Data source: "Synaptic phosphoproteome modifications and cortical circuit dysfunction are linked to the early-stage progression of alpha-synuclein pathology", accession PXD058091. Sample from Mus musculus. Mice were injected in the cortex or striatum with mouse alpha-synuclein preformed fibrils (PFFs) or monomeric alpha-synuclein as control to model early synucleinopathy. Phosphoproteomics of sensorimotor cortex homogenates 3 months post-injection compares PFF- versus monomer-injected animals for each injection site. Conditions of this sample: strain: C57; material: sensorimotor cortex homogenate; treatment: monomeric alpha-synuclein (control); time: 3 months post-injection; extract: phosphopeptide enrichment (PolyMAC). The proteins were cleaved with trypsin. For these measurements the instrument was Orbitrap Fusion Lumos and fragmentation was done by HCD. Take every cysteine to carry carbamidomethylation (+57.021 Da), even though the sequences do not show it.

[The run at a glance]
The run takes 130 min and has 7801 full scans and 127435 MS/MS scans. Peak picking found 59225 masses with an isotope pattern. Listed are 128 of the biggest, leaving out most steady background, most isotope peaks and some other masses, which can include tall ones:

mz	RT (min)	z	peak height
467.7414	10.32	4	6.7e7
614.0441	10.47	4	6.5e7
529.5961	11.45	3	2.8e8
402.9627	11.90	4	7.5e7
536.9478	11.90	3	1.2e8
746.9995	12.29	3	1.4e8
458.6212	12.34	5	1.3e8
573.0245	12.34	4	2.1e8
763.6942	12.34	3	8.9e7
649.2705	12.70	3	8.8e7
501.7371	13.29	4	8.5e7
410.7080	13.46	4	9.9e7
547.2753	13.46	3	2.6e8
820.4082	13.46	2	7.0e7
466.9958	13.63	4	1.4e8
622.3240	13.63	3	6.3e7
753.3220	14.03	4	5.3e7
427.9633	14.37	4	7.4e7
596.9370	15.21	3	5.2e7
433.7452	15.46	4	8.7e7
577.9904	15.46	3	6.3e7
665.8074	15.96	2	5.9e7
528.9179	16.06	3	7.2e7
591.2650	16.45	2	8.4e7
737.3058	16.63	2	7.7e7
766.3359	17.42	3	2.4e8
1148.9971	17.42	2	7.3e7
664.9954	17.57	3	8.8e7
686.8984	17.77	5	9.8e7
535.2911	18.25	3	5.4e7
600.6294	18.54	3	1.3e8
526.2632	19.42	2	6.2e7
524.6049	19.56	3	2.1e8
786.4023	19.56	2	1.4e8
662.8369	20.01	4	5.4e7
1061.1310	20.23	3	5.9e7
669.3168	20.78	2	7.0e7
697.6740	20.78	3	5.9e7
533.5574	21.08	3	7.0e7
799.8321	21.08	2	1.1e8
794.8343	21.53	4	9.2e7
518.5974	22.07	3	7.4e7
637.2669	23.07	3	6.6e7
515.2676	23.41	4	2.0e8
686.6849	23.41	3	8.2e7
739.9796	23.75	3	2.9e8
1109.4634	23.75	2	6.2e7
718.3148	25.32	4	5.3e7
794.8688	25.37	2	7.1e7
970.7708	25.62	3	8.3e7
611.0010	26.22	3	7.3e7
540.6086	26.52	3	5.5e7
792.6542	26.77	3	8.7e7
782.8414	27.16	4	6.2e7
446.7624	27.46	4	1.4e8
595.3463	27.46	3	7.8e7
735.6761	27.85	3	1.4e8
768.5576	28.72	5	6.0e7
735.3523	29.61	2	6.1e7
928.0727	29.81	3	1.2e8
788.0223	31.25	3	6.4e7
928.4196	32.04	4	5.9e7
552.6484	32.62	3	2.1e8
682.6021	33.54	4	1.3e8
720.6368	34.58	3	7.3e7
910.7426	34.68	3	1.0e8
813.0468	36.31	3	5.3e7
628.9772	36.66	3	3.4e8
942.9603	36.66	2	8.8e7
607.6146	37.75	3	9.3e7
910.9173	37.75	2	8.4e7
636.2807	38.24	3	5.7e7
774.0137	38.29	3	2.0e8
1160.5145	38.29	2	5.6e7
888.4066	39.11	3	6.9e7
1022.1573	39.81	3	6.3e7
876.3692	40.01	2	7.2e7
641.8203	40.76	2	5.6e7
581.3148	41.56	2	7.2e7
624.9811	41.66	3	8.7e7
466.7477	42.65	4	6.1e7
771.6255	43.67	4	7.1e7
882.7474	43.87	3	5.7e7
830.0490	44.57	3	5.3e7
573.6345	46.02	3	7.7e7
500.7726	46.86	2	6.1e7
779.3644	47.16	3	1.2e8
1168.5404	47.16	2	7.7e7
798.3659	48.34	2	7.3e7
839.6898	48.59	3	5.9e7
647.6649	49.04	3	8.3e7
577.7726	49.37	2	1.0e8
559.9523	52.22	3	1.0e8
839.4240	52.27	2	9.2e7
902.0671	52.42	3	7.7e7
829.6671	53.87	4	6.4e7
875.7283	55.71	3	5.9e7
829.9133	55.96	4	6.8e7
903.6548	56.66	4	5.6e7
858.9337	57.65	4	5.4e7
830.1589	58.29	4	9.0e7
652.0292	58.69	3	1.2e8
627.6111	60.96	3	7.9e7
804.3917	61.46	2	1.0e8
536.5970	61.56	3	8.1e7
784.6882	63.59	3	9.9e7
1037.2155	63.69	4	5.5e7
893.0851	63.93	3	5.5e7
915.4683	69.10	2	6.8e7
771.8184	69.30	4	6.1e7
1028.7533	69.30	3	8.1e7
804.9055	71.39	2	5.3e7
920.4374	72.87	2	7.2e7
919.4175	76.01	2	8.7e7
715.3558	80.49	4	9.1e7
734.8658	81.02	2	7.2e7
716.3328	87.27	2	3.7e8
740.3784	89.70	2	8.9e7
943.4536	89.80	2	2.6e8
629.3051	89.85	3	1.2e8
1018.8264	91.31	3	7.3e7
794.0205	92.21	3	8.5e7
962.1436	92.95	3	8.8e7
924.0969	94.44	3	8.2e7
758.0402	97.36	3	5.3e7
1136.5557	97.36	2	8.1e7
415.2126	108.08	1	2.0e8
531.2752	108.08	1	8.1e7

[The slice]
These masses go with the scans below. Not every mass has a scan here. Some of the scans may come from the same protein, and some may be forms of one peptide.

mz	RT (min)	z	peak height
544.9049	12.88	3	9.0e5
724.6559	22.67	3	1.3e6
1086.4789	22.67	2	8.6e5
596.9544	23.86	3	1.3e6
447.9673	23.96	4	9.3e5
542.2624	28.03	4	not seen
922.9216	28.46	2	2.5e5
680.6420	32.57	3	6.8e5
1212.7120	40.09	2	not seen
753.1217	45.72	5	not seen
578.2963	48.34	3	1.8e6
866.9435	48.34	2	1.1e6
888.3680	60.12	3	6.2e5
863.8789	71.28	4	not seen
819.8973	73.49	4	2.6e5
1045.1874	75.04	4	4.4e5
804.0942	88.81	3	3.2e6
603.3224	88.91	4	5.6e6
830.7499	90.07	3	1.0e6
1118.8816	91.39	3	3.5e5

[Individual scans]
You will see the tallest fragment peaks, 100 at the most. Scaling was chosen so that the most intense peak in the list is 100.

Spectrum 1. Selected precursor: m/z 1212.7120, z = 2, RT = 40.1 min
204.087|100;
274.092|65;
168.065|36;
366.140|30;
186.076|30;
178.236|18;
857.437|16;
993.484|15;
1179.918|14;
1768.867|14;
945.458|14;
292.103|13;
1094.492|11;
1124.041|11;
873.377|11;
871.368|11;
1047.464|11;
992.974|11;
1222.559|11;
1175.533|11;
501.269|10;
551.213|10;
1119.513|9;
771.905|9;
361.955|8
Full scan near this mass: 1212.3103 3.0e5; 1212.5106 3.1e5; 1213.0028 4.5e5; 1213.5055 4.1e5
Possible peptides:
- QPHFYALLLLLLSNLLLWEK (confidence 35%)
Peak assignments:
mz,ion
857.44,b7

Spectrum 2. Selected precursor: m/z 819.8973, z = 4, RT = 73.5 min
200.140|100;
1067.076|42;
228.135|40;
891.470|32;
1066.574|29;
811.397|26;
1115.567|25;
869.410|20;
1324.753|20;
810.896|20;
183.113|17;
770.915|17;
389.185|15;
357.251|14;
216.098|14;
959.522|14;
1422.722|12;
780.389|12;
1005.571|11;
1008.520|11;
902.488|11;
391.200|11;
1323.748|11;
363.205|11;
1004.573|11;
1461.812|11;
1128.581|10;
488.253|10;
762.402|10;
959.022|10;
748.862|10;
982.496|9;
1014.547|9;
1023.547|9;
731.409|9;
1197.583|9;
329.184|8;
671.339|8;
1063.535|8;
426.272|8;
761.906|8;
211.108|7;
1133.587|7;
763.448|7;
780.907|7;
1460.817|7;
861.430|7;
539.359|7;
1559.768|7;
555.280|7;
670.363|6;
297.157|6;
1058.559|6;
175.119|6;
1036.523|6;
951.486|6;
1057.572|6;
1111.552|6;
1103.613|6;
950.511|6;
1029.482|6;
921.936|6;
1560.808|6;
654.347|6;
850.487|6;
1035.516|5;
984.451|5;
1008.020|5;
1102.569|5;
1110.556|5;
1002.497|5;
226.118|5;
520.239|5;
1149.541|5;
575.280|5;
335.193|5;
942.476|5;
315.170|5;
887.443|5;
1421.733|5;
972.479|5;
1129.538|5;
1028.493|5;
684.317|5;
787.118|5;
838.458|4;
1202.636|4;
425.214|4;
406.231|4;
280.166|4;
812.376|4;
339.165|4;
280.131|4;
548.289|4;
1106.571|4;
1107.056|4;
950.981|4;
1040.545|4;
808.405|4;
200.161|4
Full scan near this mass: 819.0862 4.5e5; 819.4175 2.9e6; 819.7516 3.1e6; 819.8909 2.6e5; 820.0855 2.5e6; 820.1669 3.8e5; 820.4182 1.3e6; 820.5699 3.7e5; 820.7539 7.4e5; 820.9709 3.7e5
Possible peptides: unknown

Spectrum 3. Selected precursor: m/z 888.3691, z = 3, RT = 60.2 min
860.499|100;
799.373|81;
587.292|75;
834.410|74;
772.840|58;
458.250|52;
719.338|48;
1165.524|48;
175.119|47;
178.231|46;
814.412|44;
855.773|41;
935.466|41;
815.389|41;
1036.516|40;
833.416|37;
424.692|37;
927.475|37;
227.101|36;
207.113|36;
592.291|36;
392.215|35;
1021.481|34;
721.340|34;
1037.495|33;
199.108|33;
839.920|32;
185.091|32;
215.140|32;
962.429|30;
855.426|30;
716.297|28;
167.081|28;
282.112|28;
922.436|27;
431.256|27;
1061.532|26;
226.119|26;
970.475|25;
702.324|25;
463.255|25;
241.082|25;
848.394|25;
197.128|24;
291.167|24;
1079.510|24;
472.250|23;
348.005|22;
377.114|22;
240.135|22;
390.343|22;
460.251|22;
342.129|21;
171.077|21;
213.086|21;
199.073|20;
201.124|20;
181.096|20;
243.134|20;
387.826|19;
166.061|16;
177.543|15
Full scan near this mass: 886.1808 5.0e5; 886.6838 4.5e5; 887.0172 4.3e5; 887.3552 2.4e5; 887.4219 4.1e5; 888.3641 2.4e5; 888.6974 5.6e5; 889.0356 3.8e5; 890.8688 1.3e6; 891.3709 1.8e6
Possible peptides:
- CTDPELVS[Phospho]PDSGCETTLEEATGSK (confidence 80%)
- CTDPELVSPDS[Phospho]GCETTLEEATGSK (confidence 10%)
Peak assignments (top candidate):
mz,ion
291.17,y3
392.22,y4
463.26,y5
592.29,y6
721.34,y7
834.41,y8
935.47,y9
1036.52,y10
377.11,b3
716.30,b6

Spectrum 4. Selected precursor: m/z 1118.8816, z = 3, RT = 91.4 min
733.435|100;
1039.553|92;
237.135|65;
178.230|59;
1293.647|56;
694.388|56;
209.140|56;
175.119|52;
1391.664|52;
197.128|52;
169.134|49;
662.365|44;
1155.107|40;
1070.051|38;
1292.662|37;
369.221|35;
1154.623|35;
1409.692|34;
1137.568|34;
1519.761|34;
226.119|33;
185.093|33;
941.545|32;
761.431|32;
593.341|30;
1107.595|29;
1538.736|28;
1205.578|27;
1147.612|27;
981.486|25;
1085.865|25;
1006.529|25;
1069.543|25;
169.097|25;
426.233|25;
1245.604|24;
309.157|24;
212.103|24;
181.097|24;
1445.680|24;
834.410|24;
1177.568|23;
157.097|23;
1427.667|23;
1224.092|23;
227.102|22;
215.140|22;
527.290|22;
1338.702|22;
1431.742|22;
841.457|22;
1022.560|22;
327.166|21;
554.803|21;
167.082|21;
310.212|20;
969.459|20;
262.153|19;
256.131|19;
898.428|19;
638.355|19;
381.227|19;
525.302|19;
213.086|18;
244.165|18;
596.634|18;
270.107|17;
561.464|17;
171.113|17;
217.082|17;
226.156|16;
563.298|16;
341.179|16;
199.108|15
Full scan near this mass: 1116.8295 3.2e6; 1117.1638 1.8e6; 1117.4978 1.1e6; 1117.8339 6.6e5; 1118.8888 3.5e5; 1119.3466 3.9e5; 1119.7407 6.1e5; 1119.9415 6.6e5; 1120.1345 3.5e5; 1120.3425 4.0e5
Possible peptides:
- HVPASAVVSSAMNSAPVLGTSPSS[Phospho]PTFTFALSR via the M+1 peak (confidence 65%)
- HVPASAVVSSAMNSAPVLGTSPS[Phospho]SPTFTFALSR via the M+1 peak (confidence 15%)
Peak assignments (top candidate):
mz,ion
175.12,y1
262.15,y2
593.34,y5
694.39,y6
841.46,y7
1039.55,y9
237.14,b2
563.30,b6
662.37,b7
761.43,b8
1006.53,b11
1137.57,b12
1409.69,b15
554.80,y10-H3PO4++
1292.66,y12-H3PO4
1391.66,b15-H2O
1445.68,b29-H2O++
209.14,a2
733.44,a8
256.13,internal PAS
310.21,internal PVL
327.17,internal PASA
426.23,internal PASAV
525.30,internal PASAVV

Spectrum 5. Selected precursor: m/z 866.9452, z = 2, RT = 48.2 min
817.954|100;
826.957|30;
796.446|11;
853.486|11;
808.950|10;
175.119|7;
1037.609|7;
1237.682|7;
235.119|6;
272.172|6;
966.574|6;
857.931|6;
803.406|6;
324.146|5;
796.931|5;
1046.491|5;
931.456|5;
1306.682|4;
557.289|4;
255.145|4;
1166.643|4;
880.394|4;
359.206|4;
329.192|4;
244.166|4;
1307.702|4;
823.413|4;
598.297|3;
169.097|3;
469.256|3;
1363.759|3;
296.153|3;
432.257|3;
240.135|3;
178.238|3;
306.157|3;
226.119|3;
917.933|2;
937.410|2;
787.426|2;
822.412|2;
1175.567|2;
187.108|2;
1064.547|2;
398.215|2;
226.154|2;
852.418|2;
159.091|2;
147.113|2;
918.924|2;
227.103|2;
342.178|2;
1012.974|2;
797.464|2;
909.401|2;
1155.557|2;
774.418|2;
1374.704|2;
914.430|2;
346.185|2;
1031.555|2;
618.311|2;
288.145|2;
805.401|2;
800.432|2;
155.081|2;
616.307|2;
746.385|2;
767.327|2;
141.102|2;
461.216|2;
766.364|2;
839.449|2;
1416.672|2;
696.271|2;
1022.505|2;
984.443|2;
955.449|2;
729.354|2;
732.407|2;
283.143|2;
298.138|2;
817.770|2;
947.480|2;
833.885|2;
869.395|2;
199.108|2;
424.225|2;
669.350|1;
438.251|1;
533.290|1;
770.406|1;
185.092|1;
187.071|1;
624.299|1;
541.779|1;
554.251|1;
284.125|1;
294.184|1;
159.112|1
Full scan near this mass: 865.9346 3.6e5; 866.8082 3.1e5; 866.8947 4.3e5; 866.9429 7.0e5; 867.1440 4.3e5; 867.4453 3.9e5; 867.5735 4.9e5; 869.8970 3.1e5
Possible peptides:
- ATRS[Phospho]AEALGPGALVSPR (confidence 90%)
- AT[Phospho]RSAEALGPGALVSPR (confidence 10%)
Peak assignments (top candidate):
mz,ion
175.12,y1
272.17,y2
359.21,y3
853.49,y9
966.57,y10
1037.61,y11
1166.64,y12
1237.68,y13
329.19,b3
696.27,b6
880.39,b8
937.41,b9
1374.70,b14
255.15,y2-NH3
342.18,y3-NH3
822.41,y16-H2O++
155.08,b2-H2O
398.22,b4-H3PO4
469.26,b5-H3PO4
598.30,b6-H3PO4
839.45,b9-H3PO4
1064.55,b12-H3PO4
1363.76,b15-H3PO4
817.95,parent-H3PO4++
857.93,parent-H2O++
159.11,internal VS-CO
169.10,internal VS-H2O
185.09,internal SP
187.11,internal VS
226.12,internal PGA

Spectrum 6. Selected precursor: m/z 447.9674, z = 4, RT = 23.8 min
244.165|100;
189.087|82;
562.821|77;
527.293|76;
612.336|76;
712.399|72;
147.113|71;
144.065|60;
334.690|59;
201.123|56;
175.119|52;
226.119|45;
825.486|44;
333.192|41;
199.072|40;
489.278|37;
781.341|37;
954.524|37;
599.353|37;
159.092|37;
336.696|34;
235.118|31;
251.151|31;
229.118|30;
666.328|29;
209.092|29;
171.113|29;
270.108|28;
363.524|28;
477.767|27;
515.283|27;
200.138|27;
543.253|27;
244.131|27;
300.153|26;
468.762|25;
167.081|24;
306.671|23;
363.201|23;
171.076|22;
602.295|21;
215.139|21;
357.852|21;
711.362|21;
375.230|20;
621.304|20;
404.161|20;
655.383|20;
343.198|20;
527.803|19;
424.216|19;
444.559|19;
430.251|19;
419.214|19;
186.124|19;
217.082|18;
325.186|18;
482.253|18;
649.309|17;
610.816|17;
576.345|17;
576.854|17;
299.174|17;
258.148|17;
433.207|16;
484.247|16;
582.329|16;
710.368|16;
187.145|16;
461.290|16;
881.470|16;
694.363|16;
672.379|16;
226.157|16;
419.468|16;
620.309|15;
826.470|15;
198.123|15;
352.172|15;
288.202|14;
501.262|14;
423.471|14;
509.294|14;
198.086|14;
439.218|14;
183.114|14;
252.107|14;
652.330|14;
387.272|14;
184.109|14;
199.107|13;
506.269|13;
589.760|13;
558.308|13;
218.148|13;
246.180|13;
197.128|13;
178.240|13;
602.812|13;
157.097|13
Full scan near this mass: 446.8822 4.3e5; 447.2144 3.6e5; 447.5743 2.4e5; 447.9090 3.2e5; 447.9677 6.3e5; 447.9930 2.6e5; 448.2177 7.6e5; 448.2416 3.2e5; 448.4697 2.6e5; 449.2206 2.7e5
Possible peptides:
- DKVQDNHLS[Phospho]PNKWK (confidence 90%)
Peak assignments:
mz,ion
147.11,y1
333.19,y2
461.29,y3
672.38,y5
336.70,y5++
602.30,y9++
244.13,b2
343.20,b3
558.31,y4-NH3
610.82,y10-H3PO4++
226.12,b2-H2O
325.19,b3-H2O
423.47,parent-H3PO4++++
159.09,imm(W)
Likely also present: DTAVELGKGPEPK, 3+, precursor 447.57. Ions: b2 217.08, y2 244.17, y6 655.38, y7 712.40, y8 825.49, y9 954.52

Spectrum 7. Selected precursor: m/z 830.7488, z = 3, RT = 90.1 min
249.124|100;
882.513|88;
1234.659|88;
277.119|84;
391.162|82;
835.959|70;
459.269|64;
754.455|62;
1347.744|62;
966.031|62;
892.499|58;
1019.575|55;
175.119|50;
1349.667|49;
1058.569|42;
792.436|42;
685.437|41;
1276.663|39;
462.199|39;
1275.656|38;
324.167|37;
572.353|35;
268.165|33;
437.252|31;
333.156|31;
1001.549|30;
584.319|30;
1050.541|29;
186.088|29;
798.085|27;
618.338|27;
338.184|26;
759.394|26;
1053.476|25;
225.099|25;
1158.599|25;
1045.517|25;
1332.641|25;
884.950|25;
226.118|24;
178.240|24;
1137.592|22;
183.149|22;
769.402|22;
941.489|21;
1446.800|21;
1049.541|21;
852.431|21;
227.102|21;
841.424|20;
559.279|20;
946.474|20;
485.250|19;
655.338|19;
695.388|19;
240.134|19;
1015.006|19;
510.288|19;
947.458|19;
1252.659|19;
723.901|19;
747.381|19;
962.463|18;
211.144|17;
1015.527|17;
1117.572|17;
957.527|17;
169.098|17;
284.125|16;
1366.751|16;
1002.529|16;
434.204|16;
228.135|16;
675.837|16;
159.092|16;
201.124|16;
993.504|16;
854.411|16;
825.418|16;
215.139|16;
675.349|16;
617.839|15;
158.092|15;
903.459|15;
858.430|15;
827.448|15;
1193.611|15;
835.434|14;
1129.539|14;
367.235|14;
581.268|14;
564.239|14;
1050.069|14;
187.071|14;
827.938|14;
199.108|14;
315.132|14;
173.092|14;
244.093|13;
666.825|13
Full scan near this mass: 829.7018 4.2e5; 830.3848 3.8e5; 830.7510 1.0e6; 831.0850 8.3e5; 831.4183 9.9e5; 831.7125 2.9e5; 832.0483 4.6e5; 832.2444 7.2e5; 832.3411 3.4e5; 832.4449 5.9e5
Possible peptides:
- FENAFLSHVISQHQS[Phospho]LLGNIR (confidence 99%)
Peak assignments:
mz,ion
175.12,y1
459.27,y4
572.35,y5
685.44,y6
852.43,y7
559.28,y9++
1332.64,y11
666.83,y11++
841.42,y14++
884.95,y15++
941.49,y16++
1050.54,y18++
277.12,b2
391.16,b3
462.20,b4
1045.52,b9
1158.60,b10
158.09,y1-NH3
754.46,y7-H3PO4
882.51,y8-H3PO4
1019.58,y9-H3PO4
510.29,y9-H3PO4++
1234.66,y11-H3PO4
617.84,y11-H3PO4++
1347.74,y12-H3PO4
792.44,y14-H3PO4++
835.96,y15-H3PO4++
892.50,y16-H3PO4++
966.03,y17-H3PO4++
1001.55,y18-H3PO4++
1058.57,y19-H3PO4++
854.41,b15-H3PO4++
249.12,a2
434.20,a4
798.09,parent-H3PO4+++
186.09,internal NA
201.12,internal LS
225.10,internal SH
228.14,internal NI
244.09,internal EN
315.13,internal ENA
324.17,internal SHV
333.16,internal NAF
338.18,internal LSH
437.25,internal LSHV
485.25,internal FLSH

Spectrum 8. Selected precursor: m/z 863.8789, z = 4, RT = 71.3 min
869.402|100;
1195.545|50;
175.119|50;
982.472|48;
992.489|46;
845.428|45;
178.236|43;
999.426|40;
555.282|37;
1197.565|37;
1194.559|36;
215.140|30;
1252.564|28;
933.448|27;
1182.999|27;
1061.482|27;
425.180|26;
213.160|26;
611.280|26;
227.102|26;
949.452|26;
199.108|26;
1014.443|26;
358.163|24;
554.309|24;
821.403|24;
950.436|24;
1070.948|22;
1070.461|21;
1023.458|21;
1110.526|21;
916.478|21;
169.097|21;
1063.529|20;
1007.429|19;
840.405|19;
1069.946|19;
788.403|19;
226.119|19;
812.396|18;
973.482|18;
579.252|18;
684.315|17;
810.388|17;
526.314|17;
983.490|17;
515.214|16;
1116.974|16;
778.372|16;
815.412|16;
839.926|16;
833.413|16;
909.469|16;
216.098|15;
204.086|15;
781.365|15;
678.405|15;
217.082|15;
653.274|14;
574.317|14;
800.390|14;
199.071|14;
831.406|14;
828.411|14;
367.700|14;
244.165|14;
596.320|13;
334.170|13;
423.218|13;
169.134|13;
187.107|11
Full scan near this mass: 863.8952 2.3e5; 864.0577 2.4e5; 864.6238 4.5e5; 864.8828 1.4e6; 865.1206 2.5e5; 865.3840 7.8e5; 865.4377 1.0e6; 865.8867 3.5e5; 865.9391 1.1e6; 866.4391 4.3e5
Possible peptides:
- LEDVTTHHPWPCSTS[Phospho]QDALSQLGQEGWHR (confidence 30%)
- LEDVTTHHPWPCS[Phospho]TSQDALSQLGQEGWHR (confidence 25%)
- LEDVTTHHPWPCST[Phospho]SQDALSQLGQEGWHR (confidence 15%)
- LEDVT[Phospho]THHPWPCSTSQDALSQLGQEGWHR (confidence 10%)
Peak assignments (top candidate):
mz,ion
175.12,y1
555.28,y4
684.32,y5
869.40,y7
982.47,y8
1110.53,y9
1197.57,y10
1070.46,y18++
999.43,y25+++
358.16,b3
933.45,b8
778.37,b7-H2O
215.14,a2

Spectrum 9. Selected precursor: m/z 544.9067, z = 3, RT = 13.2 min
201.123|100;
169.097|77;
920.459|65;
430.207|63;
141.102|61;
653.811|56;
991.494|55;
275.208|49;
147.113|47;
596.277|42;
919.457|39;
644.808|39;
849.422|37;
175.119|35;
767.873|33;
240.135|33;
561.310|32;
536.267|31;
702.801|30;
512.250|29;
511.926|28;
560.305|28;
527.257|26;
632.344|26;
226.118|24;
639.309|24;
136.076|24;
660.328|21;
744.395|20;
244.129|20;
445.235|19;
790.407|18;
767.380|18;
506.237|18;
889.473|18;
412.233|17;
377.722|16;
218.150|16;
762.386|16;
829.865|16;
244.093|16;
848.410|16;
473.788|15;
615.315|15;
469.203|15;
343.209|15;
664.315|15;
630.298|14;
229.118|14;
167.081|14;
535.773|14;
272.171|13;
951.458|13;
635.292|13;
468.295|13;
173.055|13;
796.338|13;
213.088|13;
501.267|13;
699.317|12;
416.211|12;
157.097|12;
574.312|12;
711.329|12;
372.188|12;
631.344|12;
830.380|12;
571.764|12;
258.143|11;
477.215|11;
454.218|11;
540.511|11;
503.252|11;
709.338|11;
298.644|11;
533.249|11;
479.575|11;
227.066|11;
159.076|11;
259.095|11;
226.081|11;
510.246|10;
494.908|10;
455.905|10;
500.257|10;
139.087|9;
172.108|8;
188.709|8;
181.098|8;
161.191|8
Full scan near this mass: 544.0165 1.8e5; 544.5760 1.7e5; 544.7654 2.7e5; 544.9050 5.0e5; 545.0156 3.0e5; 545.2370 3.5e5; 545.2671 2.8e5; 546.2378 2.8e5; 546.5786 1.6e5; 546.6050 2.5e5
Possible peptides: no peptide assigned

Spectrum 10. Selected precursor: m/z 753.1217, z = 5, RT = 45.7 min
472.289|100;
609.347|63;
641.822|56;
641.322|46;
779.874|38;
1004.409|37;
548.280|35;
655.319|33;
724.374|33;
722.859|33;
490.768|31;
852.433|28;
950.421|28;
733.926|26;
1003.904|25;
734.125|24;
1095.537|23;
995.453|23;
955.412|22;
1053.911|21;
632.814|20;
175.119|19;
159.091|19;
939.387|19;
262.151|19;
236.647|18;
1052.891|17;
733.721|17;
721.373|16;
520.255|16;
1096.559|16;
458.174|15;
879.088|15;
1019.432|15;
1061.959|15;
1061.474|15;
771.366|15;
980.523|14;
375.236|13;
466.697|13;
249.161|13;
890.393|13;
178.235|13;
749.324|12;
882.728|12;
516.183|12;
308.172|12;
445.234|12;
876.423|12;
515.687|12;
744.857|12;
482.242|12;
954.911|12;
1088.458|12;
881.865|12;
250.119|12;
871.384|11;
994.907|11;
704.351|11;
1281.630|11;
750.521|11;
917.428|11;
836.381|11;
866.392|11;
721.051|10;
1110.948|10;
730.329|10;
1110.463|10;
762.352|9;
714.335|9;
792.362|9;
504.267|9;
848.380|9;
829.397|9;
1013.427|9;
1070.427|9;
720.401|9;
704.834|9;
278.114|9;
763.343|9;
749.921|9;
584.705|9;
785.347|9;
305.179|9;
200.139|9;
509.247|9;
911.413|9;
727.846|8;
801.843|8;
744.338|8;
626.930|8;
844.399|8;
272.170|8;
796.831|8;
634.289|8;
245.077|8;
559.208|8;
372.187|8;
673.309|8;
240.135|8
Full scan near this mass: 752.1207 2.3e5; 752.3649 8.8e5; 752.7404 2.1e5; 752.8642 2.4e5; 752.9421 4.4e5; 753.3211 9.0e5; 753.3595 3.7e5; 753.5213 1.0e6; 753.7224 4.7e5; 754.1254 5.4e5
Possible peptides:
- IGHHSTS[Phospho]DDSS[Phospho]AYRSVDEVNYWDKQDHPISR (confidence 10%)
- IGHHS[Phospho]TSDDSS[Phospho]AYRSVDEVNYWDKQDHPISR (confidence 10%)
- IGHHSTS[Phospho]DDSSAYRS[Phospho]VDEVNYWDKQDHPISR (confidence 10%)
- IGHHS[Phospho]TSDDSSAYRS[Phospho]VDEVNYWDKQDHPISR (confidence 10%)
Peak assignments (top candidate):
mz,ion
175.12,y1
262.15,y2
375.24,y3
472.29,y4
236.65,y4++
609.35,y5
305.18,y5++
724.37,y6
852.43,y7
980.52,y8
490.77,y8++
1095.54,y9
548.28,y9++
1281.63,y10
641.32,y10++
722.86,y11++
482.24,y11+++
779.87,y12++
520.26,y12+++
829.40,y13++
911.41,y22+++
308.17,b3
445.23,b4
458.17,b8++
515.69,b9++
559.21,b10++
1052.89,b18++
632.81,y10-NH3++
714.34,y11-NH3++
771.37,y12-NH3++
466.70,b9-H3PO4++
1019.43,b10-H3PO4
881.87,b16-H3PO4++
939.39,b17-H3PO4++
1003.90,b18-H3PO4++
1110.46,b20-H3PO4++
245.08,internal DE
250.12,internal NY-CO
278.11,internal NY
372.19,internal DKQ
509.25,internal KQDH
159.09,imm(W)
641.82,y10++ 13C
1004.41,b18-H3PO4++ 13C

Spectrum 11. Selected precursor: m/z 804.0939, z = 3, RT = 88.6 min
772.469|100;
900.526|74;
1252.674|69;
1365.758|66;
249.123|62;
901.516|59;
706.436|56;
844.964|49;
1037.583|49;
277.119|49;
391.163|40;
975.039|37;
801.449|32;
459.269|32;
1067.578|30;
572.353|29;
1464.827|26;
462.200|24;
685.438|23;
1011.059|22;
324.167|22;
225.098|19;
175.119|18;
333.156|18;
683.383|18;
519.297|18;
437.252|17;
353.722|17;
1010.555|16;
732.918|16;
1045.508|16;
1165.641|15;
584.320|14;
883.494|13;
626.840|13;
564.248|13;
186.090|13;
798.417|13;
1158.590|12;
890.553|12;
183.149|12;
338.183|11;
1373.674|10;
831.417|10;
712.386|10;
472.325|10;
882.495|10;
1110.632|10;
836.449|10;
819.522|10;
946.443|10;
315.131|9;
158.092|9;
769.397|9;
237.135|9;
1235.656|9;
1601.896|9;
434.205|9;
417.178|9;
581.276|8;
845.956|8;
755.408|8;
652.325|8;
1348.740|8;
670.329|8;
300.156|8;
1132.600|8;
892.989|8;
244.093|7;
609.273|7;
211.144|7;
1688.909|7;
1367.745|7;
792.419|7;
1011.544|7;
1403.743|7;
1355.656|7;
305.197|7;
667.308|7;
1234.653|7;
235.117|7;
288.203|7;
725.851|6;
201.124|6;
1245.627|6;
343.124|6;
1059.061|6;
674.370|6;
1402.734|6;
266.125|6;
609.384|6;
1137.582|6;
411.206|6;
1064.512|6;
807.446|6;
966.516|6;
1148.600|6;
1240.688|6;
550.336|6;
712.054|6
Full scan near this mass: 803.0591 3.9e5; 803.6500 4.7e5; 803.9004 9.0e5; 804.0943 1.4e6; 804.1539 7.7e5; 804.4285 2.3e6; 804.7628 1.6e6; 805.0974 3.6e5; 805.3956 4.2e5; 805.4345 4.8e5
Compared with scan 7, the neutral mass is about 79.96 Da lighter. The peaks in common include scan 7's b3, b4, b9, b10, y1, y4, y5 and y6. Shifted by that mass, divided by the ion's charge: scan 7's y7 to 772.47, y9++ to 519.30, y11 to 1252.67, y11++ to 626.84, y14++ to 801.45.
Possible peptides:
- FENAFLSHVISQHQSLLGNIR (confidence 99%)
Peak assignments:
mz,ion
175.12,y1
288.20,y2
459.27,y4
572.35,y5
685.44,y6
772.47,y7
900.53,y8
1037.58,y9
519.30,y9++
1165.64,y10
1252.67,y11
626.84,y11++
1365.76,y12
683.38,y12++
1464.83,y13
732.92,y13++
1601.90,y14
801.45,y14++
1688.91,y15
844.96,y15++
901.52,y16++
975.04,y17++
1010.56,y18++
1067.58,y19++
712.05,y19+++
277.12,b2
391.16,b3
462.20,b4
609.27,b5
946.44,b8
1045.51,b9
1158.59,b10
1245.63,b11
1373.67,b12
158.09,y1-NH3
883.49,y8-NH3
1234.65,y11-H2O
1235.66,y11-NH3
1348.74,y12-NH3
674.37,y12-H2O++
836.45,y15-NH3++
892.99,y16-NH3++
966.52,y17-NH3++
1059.06,y19-NH3++
249.12,a2
434.21,a4
581.28,a5
798.42,parent-NH3+++
201.12,internal LS
225.10,internal SH
237.14,internal HV
244.09,internal EN
266.13,internal QH
315.13,internal ENA
324.17,internal SHV
333.16,internal NAF
338.18,internal LSH
437.25,internal LSHV
712.39,y19+++ 13C
1011.06,y18++ 13C

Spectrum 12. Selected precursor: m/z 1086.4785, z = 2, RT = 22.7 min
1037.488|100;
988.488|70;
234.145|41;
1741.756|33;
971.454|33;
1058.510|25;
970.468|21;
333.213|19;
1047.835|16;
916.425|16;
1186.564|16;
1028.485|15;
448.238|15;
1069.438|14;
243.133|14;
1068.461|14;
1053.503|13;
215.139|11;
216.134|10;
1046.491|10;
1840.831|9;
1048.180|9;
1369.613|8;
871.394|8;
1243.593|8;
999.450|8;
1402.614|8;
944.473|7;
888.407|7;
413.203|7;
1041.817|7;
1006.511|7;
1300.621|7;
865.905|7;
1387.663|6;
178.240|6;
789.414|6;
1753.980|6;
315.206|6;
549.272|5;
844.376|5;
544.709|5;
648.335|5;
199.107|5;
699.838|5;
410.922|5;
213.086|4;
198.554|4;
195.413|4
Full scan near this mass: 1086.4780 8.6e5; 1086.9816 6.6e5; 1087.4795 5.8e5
Possible peptides:
- LETSLQDRDQGGS[Phospho]QEDVSK (confidence 99%)
Peak assignments:
mz,ion
234.15,y2
333.21,y3
448.24,y4
1741.76,y15
243.13,b2
1058.51,b9
1186.56,b10
1243.59,b11
1300.62,b12
216.13,y2-H2O
315.21,y3-H2O
888.41,y9-H3PO4
1402.61,y13-H3PO4
865.91,y16-H3PO4++
916.43,y17-H3PO4++
413.20,b4-H2O
871.39,b16-H3PO4++
1840.83,b17-H3PO4
215.14,a2
1037.49,parent-H3PO4++

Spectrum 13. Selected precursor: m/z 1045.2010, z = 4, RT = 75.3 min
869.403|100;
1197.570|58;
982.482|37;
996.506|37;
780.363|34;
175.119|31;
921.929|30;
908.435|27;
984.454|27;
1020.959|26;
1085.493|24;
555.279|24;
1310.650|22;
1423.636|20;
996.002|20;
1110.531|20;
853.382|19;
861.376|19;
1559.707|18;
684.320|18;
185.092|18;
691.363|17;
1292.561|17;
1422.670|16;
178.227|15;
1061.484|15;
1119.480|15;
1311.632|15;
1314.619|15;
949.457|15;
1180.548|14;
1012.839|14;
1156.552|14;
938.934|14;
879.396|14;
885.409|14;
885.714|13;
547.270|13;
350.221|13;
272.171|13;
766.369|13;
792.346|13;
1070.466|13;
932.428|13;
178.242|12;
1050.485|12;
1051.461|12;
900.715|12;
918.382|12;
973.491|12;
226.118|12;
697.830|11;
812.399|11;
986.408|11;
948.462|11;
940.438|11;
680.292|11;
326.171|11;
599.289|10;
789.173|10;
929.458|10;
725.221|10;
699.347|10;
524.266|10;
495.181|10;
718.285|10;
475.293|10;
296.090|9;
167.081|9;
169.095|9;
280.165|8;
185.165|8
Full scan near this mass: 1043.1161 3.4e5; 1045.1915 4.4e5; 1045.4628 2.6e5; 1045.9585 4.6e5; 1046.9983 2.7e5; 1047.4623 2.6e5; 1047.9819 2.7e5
Possible peptides:
- S[Phospho]ASQDRLEDVTTHHPWPCS[Phospho]TSQDALSQLGQEGWHR via the M+1 peak (confidence 15%)
- S[Phospho]ASQDRLEDVTTHHPWPCSTS[Phospho]QDALSQLGQEGWHR via the M+1 peak (confidence 15%)
- SAS[Phospho]QDRLEDVTTHHPWPCS[Phospho]TSQDALSQLGQEGWHR via the M+1 peak (confidence 15%)
- SAS[Phospho]QDRLEDVTTHHPWPCSTS[Phospho]QDALSQLGQEGWHR via the M+1 peak (confidence 15%)
Peak assignments (top candidate):
mz,ion
175.12,y1
555.28,y4
684.32,y5
869.40,y7
982.48,y8
1110.53,y9
1197.57,y10
599.29,y10++
1310.65,y11
691.36,y12++
1070.47,y18++
547.27,y9-NH3++
1180.55,y10-NH3
984.45,b9-H3PO4
1422.67,b13-H3PO4
1559.71,b14-H3PO4
780.36,b14-H3PO4++
921.93,b16-H3PO4++
1050.49,b18-H3PO4++

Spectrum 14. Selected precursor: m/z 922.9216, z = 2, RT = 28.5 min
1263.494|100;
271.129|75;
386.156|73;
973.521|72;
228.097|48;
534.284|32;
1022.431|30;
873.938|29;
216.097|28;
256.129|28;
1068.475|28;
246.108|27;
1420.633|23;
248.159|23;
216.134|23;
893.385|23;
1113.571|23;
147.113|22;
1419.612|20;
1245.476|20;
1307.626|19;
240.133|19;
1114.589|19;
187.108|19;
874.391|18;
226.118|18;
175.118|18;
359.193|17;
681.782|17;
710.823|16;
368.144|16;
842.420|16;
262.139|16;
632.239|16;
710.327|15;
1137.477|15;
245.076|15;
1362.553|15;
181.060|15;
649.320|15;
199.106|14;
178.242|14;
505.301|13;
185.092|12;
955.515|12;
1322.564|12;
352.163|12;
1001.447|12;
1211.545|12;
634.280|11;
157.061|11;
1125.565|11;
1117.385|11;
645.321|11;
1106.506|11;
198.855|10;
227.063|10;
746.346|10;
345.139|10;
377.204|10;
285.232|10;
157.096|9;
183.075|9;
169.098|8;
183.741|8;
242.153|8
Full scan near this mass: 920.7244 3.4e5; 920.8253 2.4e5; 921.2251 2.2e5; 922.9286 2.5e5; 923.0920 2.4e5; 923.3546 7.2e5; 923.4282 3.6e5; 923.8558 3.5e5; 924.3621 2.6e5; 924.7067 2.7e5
Possible peptides:
- SSAIQM[Oxidation]GT[Phospho]PELEKETK (confidence 99%)
Peak assignments:
mz,ion
147.11,y1
248.16,y2
377.20,y3
505.30,y4
973.52,y8
1211.55,y10
246.11,b3
359.19,b4
634.28,b6
955.52,y8-H2O
1113.57,y10-H3PO4
157.06,b2-H2O
228.10,b3-H2O
873.94,parent-H3PO4++

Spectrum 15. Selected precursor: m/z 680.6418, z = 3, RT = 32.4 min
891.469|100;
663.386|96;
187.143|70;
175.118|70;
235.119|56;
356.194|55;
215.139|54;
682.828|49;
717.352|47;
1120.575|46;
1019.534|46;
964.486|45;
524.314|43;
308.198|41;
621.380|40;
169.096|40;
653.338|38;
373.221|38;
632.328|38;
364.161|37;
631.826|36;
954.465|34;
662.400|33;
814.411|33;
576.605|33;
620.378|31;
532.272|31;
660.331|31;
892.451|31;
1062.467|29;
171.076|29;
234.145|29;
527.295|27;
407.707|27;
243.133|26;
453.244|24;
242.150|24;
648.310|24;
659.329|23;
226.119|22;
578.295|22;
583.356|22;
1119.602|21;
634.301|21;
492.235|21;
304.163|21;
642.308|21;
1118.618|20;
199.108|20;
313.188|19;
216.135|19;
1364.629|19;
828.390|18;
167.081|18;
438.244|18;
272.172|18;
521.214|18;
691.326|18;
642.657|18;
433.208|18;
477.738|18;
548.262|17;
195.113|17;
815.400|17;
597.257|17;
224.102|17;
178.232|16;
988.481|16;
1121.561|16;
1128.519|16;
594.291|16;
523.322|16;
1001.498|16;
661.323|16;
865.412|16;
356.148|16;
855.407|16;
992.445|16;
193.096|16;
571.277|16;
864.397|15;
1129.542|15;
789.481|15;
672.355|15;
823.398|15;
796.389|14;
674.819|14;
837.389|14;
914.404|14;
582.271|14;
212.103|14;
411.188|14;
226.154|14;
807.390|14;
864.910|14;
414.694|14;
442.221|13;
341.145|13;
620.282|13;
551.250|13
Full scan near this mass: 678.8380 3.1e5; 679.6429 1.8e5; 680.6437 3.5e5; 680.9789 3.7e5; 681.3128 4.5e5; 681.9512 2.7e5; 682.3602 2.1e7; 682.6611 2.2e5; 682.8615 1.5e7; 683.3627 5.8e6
Possible peptides:
- TLPHEPPSEAS[Phospho]PGQVEER (confidence 98%)
Peak assignments:
mz,ion
175.12,y1
304.16,y2
433.21,y3
532.27,y4
660.33,y5
717.35,y6
814.41,y7
407.71,y7++
215.14,b2
578.30,b5
988.48,b9
796.39,y7-H2O
442.22,y8-H3PO4++
954.47,y9-H3PO4
477.74,y9-H3PO4++
634.30,y12-H3PO4++
1364.63,y13-H3PO4
682.83,y13-H3PO4++
864.40,y16-H3PO4++
1128.52,b11-H3PO4
187.14,a2
364.16,internal PHE
411.19,internal EPPS

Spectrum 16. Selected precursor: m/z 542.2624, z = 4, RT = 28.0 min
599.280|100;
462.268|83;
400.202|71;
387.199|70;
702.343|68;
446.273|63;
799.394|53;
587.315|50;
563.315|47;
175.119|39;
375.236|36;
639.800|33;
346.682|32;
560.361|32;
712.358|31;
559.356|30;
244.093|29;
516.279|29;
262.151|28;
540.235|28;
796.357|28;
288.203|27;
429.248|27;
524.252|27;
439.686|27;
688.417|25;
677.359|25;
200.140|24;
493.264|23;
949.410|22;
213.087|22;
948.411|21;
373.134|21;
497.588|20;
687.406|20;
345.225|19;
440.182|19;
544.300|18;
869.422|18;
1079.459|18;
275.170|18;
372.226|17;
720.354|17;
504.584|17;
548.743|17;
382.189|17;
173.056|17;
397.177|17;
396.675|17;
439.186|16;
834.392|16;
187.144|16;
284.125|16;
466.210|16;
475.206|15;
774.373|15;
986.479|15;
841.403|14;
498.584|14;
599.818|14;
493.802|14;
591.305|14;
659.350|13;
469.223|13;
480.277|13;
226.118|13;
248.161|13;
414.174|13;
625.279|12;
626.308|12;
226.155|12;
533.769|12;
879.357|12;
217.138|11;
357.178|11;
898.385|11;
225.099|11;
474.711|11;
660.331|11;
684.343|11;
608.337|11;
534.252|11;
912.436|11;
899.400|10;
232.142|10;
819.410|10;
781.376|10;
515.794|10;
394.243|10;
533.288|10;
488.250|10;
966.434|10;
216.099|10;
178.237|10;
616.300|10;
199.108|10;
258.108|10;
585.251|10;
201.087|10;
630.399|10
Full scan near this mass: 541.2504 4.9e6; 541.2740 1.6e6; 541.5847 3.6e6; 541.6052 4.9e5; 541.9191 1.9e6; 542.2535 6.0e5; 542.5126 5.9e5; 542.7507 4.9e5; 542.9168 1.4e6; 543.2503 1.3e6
Possible peptides:
- AKPS[Phospho]PEHAPTISAPDASGPQK (confidence 99%)
Peak assignments:
mz,ion
275.17,y2
372.23,y3
429.25,y4
516.28,y5
587.32,y6
702.34,y7
799.39,y8
400.20,y8++
200.14,b2
414.17,b7++
898.39,b8
548.74,b10++
684.34,y7-H2O
781.38,y8-H2O
626.31,y13-NH3++
1079.46,b10-NH3
540.24,b10-NH3++
599.82,b12-H3PO4++
639.80,b12-H2O++
216.10,internal ASG
284.13,internal APD
Likely also present: DGAELPDPDR, 2+, precursor 542.75. Ions: b2 173.06, y1 175.12, b3 244.09, b4 373.13, y3 387.20, y5 599.28, y7 841.40

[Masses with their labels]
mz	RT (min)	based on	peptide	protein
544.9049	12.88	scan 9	no label	-
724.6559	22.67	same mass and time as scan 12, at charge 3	LETSLQDRDQGGS[Phospho]QEDVSK	Epb41l1
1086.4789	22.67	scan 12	LETSLQDRDQGGS[Phospho]QEDVSK	Epb41l1
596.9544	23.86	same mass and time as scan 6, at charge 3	DKVQDNHLS[Phospho]PNKWK	Kcnb1
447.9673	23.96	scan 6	DKVQDNHLS[Phospho]PNKWK	Kcnb1
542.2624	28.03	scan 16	AKPS[Phospho]PEHAPTISAPDASGPQK	Pex19
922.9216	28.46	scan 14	SSAIQM[Oxidation]GT[Phospho]PELEKETK	Akap5
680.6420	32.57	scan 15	TLPHEPPSEAS[Phospho]PGQVEER	Epb41l1
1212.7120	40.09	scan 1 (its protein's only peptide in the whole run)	QPHFYALLLLLLSNLLLWEK (only a guess)	Prl8a8, if the peptide is right (rests on one peptide)
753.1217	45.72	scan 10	IGHHSTS[Phospho]DDSS[Phospho]AYRSVDEVNYWDKQDHPISR (only a guess)	Bckdha, if the peptide is right
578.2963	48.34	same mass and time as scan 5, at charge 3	ATRS[Phospho]AEALGPGALVSPR (site uncertain)	Arhgap23
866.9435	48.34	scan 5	ATRS[Phospho]AEALGPGALVSPR (site uncertain)	Arhgap23
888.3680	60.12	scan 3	CTDPELVS[Phospho]PDSGCETTLEEATGSK (site uncertain)	Epb41l1
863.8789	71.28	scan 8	LEDVTTHHPWPCSTS[Phospho]QDALSQLGQEGWHR (only a guess)	Arhgap23, if the peptide is right
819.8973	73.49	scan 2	no label	-
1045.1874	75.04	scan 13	S[Phospho]ASQDRLEDVTTHHPWPCS[Phospho]TSQDALSQLGQEGWHR via the M+1 peak (only a guess)	Arhgap23, if the peptide is right
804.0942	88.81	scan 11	FENAFLSHVISQHQSLLGNIR	Atp5f1a
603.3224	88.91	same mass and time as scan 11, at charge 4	FENAFLSHVISQHQSLLGNIR	Atp5f1a
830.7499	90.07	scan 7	FENAFLSHVISQHQS[Phospho]LLGNIR	Atp5f1a
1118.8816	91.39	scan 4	HVPASAVVSSAMNSAPVLGTSPSS[Phospho]PTFTFALSR via the M+1 peak (uncertain)	Arhgap23, if the peptide is right

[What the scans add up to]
- Scans 3, 12 and 15: 3 peptides of Erythrocyte membrane protein band 4.1 like 1 (Epb41l1, E9PV14). These scans cover residues 1065-1083, 1110-1127 and 1175-1198 of its 1556 residues.